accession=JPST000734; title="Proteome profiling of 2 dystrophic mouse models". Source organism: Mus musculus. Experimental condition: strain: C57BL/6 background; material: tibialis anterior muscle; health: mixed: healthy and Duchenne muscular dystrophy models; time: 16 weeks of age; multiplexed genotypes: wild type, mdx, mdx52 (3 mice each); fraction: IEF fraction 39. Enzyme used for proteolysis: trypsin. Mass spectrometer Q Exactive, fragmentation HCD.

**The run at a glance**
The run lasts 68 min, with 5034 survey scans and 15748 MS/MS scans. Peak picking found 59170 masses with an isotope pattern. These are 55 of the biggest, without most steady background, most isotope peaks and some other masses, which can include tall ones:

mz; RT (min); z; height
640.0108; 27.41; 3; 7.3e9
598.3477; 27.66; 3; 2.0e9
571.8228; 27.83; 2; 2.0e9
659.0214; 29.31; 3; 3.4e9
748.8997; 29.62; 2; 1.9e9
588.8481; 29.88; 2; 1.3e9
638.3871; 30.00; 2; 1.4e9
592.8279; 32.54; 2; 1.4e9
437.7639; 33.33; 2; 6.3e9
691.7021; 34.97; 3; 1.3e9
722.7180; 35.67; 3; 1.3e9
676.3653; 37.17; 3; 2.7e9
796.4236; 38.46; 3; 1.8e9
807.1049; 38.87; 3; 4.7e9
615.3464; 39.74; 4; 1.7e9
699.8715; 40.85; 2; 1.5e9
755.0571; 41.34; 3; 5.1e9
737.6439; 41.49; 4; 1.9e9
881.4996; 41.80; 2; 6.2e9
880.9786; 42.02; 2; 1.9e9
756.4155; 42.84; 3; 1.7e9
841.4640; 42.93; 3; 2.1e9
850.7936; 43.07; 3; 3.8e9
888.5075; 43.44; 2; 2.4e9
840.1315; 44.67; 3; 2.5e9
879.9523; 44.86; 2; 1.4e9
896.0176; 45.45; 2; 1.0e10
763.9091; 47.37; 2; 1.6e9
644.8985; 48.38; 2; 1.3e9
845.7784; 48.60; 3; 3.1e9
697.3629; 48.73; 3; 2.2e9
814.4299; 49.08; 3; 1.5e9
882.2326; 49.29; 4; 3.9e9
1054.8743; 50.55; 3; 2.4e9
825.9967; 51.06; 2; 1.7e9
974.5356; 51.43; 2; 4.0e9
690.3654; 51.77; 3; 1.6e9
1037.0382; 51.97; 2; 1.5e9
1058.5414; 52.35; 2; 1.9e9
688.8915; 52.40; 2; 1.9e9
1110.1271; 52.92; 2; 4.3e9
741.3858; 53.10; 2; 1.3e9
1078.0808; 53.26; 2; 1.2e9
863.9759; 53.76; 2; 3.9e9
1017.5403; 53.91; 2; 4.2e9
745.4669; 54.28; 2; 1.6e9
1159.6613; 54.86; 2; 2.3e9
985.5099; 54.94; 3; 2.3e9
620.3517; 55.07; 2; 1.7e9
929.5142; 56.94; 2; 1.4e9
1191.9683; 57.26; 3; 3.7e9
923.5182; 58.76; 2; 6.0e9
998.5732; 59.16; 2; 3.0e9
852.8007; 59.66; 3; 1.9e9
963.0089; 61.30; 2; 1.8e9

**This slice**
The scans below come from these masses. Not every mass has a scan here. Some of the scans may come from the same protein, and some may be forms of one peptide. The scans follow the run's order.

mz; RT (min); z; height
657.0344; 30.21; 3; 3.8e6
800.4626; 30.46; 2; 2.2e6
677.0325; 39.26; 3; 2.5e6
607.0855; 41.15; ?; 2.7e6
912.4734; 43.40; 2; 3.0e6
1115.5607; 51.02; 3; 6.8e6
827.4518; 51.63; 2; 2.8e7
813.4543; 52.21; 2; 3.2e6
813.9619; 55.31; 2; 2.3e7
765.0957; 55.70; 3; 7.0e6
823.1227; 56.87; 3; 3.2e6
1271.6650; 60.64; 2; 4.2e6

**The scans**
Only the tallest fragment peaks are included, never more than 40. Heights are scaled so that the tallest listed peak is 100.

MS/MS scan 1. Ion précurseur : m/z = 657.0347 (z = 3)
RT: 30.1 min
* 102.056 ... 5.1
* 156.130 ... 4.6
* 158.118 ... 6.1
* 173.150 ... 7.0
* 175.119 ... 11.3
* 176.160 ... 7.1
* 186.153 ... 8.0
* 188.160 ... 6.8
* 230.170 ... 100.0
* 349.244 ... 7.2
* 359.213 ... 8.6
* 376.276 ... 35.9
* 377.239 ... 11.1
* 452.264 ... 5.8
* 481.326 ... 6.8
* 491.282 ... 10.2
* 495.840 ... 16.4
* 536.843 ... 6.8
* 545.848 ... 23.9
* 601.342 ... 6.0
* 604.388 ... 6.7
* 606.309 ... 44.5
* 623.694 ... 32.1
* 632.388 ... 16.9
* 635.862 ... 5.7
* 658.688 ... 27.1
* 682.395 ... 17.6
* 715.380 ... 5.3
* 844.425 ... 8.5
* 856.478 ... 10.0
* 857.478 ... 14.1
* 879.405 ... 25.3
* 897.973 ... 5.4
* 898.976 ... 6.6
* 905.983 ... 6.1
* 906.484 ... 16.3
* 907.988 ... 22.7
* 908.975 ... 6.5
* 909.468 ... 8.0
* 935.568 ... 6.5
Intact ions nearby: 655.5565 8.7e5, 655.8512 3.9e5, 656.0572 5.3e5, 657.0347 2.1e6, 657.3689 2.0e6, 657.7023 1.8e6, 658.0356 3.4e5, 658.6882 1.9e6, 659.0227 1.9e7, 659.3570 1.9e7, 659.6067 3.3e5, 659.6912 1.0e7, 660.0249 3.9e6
Assignments:
  376.276 y1 +K[TMT6plex]
  604.388 y2 +K[Succinyl]
  481.326 y3^2 +K[TMT6plex]
  545.848 y4^2 +E
  682.395 y7^2 +GTD
  377.239 b1 +[TMT6plex]-F
  491.282 b2 +N
  606.309 b3 +D
  879.405 b6 +GTD
  536.843 y4-18^2
  349.244 a1
  102.056 E immonium
  230.170 whole tag
What it could be:
* [TMT6plex]-FNDGTDEK[TMT6plex]K[Succinyl]K[TMT6plex] (strong, 90%)

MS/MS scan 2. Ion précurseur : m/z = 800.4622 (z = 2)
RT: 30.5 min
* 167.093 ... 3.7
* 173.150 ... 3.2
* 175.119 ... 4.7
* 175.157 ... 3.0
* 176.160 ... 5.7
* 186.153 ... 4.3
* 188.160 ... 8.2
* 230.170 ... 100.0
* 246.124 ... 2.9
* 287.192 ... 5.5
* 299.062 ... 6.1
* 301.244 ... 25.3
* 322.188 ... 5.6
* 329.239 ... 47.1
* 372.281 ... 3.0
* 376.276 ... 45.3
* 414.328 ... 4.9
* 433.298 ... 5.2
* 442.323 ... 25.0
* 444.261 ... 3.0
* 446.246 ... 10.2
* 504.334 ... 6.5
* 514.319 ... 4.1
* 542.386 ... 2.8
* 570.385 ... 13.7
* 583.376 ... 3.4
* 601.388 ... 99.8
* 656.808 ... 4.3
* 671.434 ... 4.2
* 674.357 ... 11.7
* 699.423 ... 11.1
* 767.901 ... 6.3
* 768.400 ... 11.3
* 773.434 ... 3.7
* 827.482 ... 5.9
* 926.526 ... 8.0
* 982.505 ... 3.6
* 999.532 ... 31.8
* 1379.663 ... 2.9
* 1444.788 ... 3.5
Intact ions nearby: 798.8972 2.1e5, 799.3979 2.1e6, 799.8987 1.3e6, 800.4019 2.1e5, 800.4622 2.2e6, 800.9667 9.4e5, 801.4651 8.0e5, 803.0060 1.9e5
Assignments:
  376.276 y1 +K[TMT6plex]
  504.334 y2 +Q
  601.388 y3 +P
  773.434 y5 +GD
  329.239 b1 +[TMT6plex]-V
  442.323 b2 +I
  570.385 b3 +Q
  699.423 b4 +E
  827.482 b5 +Q
  999.532 b7 +GD
  583.376 y3-18
  982.505 b7-17
  301.244 a1
  414.328 a2
  542.386 a3
  671.434 a4
  230.170 whole tag
What it could be:
* [TMT6plex]-VIQEQGDPQK[TMT6plex] (very strong, 99%)

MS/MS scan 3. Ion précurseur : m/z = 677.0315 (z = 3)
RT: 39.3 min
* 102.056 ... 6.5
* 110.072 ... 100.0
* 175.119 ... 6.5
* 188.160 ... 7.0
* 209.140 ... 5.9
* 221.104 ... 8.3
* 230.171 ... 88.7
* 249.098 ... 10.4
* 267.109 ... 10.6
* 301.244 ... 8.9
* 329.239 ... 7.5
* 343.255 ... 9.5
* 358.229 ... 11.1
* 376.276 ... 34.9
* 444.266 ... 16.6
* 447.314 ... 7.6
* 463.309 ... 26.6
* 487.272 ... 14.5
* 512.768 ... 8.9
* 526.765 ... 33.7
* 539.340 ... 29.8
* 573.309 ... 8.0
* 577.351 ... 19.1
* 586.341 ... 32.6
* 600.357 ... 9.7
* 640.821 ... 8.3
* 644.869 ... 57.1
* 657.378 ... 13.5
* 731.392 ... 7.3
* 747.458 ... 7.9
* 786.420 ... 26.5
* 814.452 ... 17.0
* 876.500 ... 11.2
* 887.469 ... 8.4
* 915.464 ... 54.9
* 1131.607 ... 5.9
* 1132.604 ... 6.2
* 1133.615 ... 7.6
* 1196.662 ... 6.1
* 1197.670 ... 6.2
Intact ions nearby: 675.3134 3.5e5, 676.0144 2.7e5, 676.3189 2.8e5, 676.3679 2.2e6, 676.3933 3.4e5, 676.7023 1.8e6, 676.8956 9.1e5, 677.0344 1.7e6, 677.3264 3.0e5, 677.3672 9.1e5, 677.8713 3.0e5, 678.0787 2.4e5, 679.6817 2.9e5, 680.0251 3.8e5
Assignments: no assignments
What it could be: no confident match

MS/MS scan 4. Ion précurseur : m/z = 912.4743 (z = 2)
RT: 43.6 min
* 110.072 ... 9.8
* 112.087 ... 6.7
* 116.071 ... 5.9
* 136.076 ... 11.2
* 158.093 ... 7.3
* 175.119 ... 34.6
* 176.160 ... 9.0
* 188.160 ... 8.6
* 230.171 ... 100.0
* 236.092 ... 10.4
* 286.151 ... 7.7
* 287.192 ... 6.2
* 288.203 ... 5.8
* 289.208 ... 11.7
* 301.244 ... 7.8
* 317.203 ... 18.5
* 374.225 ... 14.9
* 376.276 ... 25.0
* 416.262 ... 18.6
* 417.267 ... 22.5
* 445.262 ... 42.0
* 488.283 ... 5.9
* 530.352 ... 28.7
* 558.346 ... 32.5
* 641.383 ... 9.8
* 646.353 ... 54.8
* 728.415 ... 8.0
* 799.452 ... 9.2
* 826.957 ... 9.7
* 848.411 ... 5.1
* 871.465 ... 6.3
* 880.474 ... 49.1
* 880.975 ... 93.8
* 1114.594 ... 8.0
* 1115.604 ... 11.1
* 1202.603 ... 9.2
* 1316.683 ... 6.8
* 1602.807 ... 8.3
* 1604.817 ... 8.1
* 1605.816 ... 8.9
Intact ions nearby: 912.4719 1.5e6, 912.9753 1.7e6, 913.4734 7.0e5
Assignments:
  175.119 y1 +R
  416.262 y3 +IQ
  646.353 y5 +TE
  848.411 y7 +SD
  317.203 b1 +[TMT6plex]-S
  374.225 b2 +G
  445.262 b3 +A
  558.346 b4 +I
  158.093 y1-17
  286.151 y2-17
  1202.603 y11-64
  641.383 b5-64
  728.415 b6-64
  799.452 b7-64
  1114.594 b10-64
  289.208 a1
  417.267 a3
  530.352 a4
  880.474 precursor-64^2
  112.087 R-17 immonium
  230.171 whole tag
  880.975 precursor-64^2+i
  1115.604 b10-64+i
What it could be:
* [TMT6plex]-SGAIM[Oxidation]SALSDTEIQR (very strong, 99%)

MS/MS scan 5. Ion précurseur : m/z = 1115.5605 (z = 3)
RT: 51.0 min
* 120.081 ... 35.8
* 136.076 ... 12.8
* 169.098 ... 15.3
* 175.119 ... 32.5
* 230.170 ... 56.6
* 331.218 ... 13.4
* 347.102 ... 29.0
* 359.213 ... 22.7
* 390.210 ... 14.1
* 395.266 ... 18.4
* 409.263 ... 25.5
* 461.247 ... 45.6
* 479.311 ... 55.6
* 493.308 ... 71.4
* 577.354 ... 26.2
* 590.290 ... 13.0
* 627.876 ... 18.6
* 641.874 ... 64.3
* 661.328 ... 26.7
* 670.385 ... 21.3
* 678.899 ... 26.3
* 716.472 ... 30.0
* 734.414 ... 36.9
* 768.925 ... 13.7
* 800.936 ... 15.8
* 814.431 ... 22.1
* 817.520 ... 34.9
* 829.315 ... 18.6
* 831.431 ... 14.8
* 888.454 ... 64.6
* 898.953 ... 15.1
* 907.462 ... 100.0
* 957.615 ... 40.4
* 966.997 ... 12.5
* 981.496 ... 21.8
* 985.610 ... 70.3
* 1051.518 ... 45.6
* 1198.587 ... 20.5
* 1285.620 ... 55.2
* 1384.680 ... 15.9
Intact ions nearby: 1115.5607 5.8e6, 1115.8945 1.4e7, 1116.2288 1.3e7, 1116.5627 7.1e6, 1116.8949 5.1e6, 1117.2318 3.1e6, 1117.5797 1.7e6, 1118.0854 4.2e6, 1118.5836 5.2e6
Assignments:
  175.119 y1 +R
  390.210 y3 +SQ
  461.247 y4 +A
  590.290 y5 +E
  661.328 y6 +A
  831.431 y8 +GL
  888.454 y9 +G
  1051.518 y10 +Y
  1198.587 y11 +F
  1285.620 y12 +S
  1384.680 y13 +V
  359.213 b1 +[TMT6plex]-E
  716.472 b2 +K[TMT6plex]
  817.520 b3 +T
  409.263 b3^2
  985.610 b5 +PA
  493.308 b5^2
  577.354 b7^2 +PA
  641.874 b8^2 +E
  670.385 b9^2 +G
  734.414 b10^2 +Q
  814.431 b11^2 +C[Carbamidomethyl]
  907.462 b13^2 +AD
  898.953 b13-17^2
  331.218 a1
  957.615 a5
  169.098 internal-PA
  347.102 internal-C[Carbamidomethyl]AD
  120.081 F immonium
  136.076 Y immonium
  230.170 whole tag
What it could be:
* [TMT6plex]-EK[TMT6plex]TPAPAEGQC[Carbamidomethyl]ADFVSFYGGLAEASQR (very strong, 99%)

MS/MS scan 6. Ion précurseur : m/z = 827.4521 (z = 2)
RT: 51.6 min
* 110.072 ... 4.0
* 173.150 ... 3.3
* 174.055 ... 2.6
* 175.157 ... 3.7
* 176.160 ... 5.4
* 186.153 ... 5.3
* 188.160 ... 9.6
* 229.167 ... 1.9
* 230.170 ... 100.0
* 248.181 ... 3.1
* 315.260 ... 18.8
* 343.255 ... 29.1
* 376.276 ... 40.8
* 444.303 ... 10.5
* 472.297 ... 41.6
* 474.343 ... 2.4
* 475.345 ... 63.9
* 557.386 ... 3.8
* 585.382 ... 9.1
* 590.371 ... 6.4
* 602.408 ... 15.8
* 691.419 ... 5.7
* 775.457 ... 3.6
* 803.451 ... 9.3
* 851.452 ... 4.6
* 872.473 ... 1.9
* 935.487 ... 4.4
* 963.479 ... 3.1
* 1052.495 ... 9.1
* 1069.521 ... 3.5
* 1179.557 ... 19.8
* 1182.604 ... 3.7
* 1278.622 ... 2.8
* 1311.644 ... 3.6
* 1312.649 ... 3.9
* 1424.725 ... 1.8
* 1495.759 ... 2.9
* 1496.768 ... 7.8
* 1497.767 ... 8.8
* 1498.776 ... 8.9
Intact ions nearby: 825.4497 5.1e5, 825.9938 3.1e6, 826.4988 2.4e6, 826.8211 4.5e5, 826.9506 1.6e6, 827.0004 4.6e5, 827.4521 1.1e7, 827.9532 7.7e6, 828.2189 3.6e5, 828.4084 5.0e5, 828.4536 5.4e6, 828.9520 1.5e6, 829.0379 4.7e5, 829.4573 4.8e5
Assignments:
  376.276 y1 +K[TMT6plex]
  475.345 y2 +V
  590.371 y3 +D
  691.419 y4 +T
  851.452 y5 +C[Carbamidomethyl]
  1069.521 y6 +W[Dioxidation]
  1182.604 y7 +L
  1311.644 y8 +E
  343.255 b1 +[TMT6plex]-L
  472.297 b2 +E
  585.382 b3 +L
  803.451 b4 +W[Dioxidation]
  963.479 b5 +C[Carbamidomethyl]
  1179.557 b7 +TD
  1278.622 b8 +V
  1052.495 y6-17
  315.260 a1
  444.303 a2
  557.386 a3
  775.457 a4
  935.487 a5
  230.170 whole tag
  1312.649 y8+i
What it could be:
* [TMT6plex]-LELW[Dioxidation]C[Carbamidomethyl]TDVK[TMT6plex] (strong, 90%)

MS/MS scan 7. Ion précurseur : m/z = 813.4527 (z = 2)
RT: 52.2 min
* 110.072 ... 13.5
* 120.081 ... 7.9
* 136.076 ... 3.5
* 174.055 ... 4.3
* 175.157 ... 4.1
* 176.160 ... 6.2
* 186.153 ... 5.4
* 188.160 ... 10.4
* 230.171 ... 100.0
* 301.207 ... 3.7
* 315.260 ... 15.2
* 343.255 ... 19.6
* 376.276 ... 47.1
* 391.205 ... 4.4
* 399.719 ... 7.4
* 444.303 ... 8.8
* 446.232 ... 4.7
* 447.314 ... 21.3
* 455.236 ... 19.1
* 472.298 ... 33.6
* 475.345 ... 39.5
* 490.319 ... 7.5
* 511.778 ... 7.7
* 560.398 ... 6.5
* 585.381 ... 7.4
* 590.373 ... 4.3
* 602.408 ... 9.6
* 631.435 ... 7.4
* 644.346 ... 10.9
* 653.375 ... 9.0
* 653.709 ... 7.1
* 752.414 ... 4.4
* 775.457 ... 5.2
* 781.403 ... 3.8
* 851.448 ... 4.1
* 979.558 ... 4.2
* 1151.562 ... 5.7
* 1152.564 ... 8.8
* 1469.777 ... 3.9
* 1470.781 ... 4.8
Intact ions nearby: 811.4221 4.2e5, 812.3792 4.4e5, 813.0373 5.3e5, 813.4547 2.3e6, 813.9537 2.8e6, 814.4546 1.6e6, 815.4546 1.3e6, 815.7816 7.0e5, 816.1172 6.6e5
Relative to scan 6, this peptide measures about 28.00 Da lighter. The peaks in common include scan 6's b1, b2, b3, y1, y2, y3 and y5. Moved by the same mass: scan 6's b4 to 775.457, b7 to 1151.562.
Assignments:
  376.276 y1 +K[TMT6plex]
  475.345 y2 +V
  590.373 y3 +D
  851.448 y5 +C[Carbamidomethyl]T
  343.255 b1 +[TMT6plex]-L
  472.298 b2 +E
  585.381 b3 +L
  775.457 b4 +W[Trp->Kynurenin]
  1151.562 b7 +C[Carbamidomethyl]TD
  315.260 a1
  444.303 a2
  230.171 whole tag
What it could be:
* [TMT6plex]-LELW[Trp->Kynurenin]C[Carbamidomethyl]TDVK[TMT6plex] (strong, 90%)

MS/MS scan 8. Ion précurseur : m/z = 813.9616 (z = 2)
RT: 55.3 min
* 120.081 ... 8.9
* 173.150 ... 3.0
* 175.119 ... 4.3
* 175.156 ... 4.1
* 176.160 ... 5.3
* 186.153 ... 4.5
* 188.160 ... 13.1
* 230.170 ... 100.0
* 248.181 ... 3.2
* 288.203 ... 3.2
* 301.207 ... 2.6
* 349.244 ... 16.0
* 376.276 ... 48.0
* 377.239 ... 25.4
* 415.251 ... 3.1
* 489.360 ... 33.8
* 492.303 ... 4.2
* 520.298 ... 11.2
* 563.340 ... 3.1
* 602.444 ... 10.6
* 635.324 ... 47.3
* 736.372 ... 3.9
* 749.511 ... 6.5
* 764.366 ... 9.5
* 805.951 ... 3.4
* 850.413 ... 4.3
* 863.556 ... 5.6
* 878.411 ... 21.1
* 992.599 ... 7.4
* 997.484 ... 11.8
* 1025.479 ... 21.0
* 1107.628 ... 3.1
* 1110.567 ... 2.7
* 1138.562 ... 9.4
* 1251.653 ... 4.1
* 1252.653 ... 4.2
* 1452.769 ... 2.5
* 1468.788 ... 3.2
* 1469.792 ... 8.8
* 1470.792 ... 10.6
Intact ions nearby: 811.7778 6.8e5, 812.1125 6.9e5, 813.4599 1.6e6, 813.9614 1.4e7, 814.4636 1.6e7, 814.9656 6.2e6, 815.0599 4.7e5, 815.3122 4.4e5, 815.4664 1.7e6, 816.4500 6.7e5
Assignments:
  376.276 y1 +K[TMT6plex]
  489.360 y2 +L
  602.444 y3 +I
  749.511 y4 +F
  863.556 y5 +N
  992.599 y6 +E
  1107.628 y7 +D
  377.239 b1 +[TMT6plex]-F
  520.298 b2 +E[Methyl]
  635.324 b3 +D
  764.366 b4 +E
  878.411 b5 +N
  1025.479 b6 +F
  1138.562 b7 +I
  1251.653 b8 +L
  349.244 a1
  492.303 a2
  736.372 a4
  850.413 a5
  997.484 a6
  1110.567 a7
  120.081 F immonium
  230.170 whole tag
  1252.653 b8+i
What it could be:
* [TMT6plex]-FE[Methyl]DENFILK[TMT6plex] (strong, 90%)

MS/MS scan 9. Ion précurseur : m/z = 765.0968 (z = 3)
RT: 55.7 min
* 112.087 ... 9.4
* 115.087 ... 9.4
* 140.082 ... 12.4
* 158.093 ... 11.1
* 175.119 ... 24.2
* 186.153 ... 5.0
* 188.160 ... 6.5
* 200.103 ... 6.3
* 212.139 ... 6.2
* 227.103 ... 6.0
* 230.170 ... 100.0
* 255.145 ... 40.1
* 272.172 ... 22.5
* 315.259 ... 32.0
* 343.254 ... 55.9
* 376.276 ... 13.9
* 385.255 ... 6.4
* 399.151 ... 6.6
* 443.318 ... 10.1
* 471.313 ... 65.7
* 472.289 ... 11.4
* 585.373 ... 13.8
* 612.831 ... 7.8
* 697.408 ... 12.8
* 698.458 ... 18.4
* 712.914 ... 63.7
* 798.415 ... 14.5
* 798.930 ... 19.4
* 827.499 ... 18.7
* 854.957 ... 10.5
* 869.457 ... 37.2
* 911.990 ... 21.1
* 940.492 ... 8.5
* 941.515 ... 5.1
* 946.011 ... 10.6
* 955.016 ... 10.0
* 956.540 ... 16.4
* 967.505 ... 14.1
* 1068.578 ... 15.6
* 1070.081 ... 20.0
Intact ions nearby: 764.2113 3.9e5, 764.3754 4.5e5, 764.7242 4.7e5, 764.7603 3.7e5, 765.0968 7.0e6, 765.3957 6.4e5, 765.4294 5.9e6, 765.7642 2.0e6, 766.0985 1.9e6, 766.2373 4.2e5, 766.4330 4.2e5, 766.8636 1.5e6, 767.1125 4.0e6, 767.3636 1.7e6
Assignments:
  175.119 y1 +R
  272.172 y2 +P
  385.255 y3 +L
  472.289 y4 +S
  585.373 y5 +L
  698.458 y6 +L
  827.499 y7 +E
  956.540 y8 +E
  712.914 y12^2
  911.990 y16^2
  343.254 b1 +[TMT6plex]-I
  471.313 b2 +Q
  697.408 b4 +PE
  869.457 b6 +GD
  940.492 b7 +A
  612.831 b9^2 +QR
  798.415 b12^2 +IEE
  854.957 b13^2 +L
  955.016 b15^2 +LS
  158.093 y1-17
  255.145 y2-17
  967.505 y17-17^2
  946.011 b15-18^2
  315.259 a1
  443.318 a2
  200.103 internal-AQ
  227.103 internal-PE
  399.151 internal-PEGD
  112.087 R-17 immonium
  230.170 whole tag
What it could be:
* [TMT6plex]-IQPEGDAQRIEELLSLPR (very strong, 99%)

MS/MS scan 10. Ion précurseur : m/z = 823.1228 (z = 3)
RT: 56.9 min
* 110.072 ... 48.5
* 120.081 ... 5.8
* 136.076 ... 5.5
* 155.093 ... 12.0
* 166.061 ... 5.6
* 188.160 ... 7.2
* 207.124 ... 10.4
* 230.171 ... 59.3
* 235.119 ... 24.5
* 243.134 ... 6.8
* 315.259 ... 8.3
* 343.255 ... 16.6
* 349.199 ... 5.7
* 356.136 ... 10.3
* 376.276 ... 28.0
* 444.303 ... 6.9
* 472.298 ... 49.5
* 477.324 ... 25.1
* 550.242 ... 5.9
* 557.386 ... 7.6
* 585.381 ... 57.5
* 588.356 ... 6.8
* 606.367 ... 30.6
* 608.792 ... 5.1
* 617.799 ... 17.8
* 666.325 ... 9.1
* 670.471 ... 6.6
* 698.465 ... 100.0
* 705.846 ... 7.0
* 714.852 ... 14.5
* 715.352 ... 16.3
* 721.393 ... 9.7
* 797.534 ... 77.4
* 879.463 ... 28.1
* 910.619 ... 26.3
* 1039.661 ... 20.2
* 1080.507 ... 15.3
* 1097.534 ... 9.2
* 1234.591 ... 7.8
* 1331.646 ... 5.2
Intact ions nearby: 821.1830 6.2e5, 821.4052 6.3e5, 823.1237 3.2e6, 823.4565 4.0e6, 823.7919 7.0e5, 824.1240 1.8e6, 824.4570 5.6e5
Assignments:
  376.276 y1 +K[TMT6plex]
  477.324 y2 +T
  606.367 y3 +E
  721.393 y4 +D
  879.463 y6 +GT
  1097.534 y7 +W[Dioxidation]
  1234.591 y8 +H
  617.799 y8^2
  1331.646 y9 +P
  666.325 y9^2
  714.852 y10^2 +P
  343.255 b1 +[TMT6plex]-L
  472.298 b2 +E
  585.381 b3 +L
  698.465 b4 +L
  797.534 b5 +V
  910.619 b6 +L
  1039.661 b7 +E
  588.356 y3-18
  1080.507 y7-17
  608.792 y8-18^2
  705.846 y10-18^2
  315.259 a1
  444.303 a2
  557.386 a3
  670.471 a4
  207.124 internal-PH-28
  235.119 internal-PH
  243.134 internal-EL
  356.136 internal-HW[Dioxidation]
  550.242 internal-PPHW[Dioxidation]
  110.072 H immonium
  230.171 whole tag
  715.352 y10^2+i
What it could be:
* [TMT6plex]-LELLVLEPPHW[Dioxidation]GTDETK[TMT6plex] (strong, 90%)

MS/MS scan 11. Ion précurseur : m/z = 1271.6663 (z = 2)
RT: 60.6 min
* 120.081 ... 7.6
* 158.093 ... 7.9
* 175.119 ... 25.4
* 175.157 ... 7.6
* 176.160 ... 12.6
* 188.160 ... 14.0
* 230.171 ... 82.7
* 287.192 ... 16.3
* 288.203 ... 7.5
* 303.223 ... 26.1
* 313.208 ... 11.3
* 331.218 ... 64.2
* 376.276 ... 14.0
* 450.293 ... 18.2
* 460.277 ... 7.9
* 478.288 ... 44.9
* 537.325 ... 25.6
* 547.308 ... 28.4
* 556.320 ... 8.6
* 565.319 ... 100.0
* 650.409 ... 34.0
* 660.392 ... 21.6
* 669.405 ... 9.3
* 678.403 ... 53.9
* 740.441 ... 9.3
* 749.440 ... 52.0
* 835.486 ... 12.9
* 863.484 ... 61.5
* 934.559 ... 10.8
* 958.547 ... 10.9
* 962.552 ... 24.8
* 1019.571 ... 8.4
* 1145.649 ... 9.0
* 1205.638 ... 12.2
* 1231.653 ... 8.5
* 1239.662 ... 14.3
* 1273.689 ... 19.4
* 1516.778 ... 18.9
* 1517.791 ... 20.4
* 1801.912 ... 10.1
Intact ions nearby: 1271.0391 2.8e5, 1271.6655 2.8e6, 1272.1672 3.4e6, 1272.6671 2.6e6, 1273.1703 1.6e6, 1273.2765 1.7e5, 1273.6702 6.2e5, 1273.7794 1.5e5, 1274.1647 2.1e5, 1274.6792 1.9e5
Assignments:
  175.119 y1 +R
  288.203 y2 +L
  331.218 b1 +[TMT6plex]-T
  478.288 b2 +F
  565.319 b3 +S
  678.403 b4 +L
  749.440 b5 +A
  863.484 b6 +N
  962.552 b7 +V
  1019.571 b8 +G
  1205.638 b10 +AD
  158.093 y1-17
  556.320 y5-64
  669.405 y6-64
  740.441 y7-64
  958.547 y9-64
  1273.689 y12-64
  1516.778 y15-64
  460.277 b2-18
  547.308 b3-18
  660.392 b4-18
  303.223 a1
  450.293 a2
  537.325 a3
  650.409 a4
  835.486 a6
  934.559 a7
  1239.662 precursor-64^2
  120.081 F immonium
  230.171 whole tag
  1517.791 y15-64+i
What it could be:
* [TMT6plex]-TFSLANVGADESVAFALANM[Oxidation]LR (very strong, 99%)

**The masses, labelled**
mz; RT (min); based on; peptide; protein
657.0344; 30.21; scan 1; [TMT6plex]-FNDGTDEK[TMT6plex]K[Succinyl]K[TMT6plex]; Atp5f1a
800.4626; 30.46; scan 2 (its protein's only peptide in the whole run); [TMT6plex]-VIQEQGDPQK[TMT6plex]; Pcnt (rests on one peptide)
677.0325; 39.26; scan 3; unknown; -
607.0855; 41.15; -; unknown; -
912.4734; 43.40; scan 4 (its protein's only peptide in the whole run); [TMT6plex]-SGAIM[Oxidation]SALSDTEIQR; Ppfia2 (rests on one peptide)
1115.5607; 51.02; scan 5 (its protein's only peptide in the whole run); [TMT6plex]-EK[TMT6plex]TPAPAEGQC[Carbamidomethyl]ADFVSFYGGLAEASQR; Mlycd (rests on one peptide)
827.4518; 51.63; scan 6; [TMT6plex]-LELW[Dioxidation]C[Carbamidomethyl]TDVK[TMT6plex]; Psmd13
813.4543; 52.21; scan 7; [TMT6plex]-LELW[Trp->Kynurenin]C[Carbamidomethyl]TDVK[TMT6plex]; Psmd13
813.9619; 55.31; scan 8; [TMT6plex]-FE[Methyl]DENFILK[TMT6plex]; Ppia
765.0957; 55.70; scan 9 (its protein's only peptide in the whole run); [TMT6plex]-IQPEGDAQRIEELLSLPR; Timmdc1 (rests on one peptide)
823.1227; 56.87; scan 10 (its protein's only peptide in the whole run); [TMT6plex]-LELLVLEPPHW[Dioxidation]GTDETK[TMT6plex]; Hmcn2 (rests on one peptide)
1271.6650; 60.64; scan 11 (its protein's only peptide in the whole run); [TMT6plex]-TFSLANVGADESVAFALANM[Oxidation]LR; Lmod3 (rests on one peptide)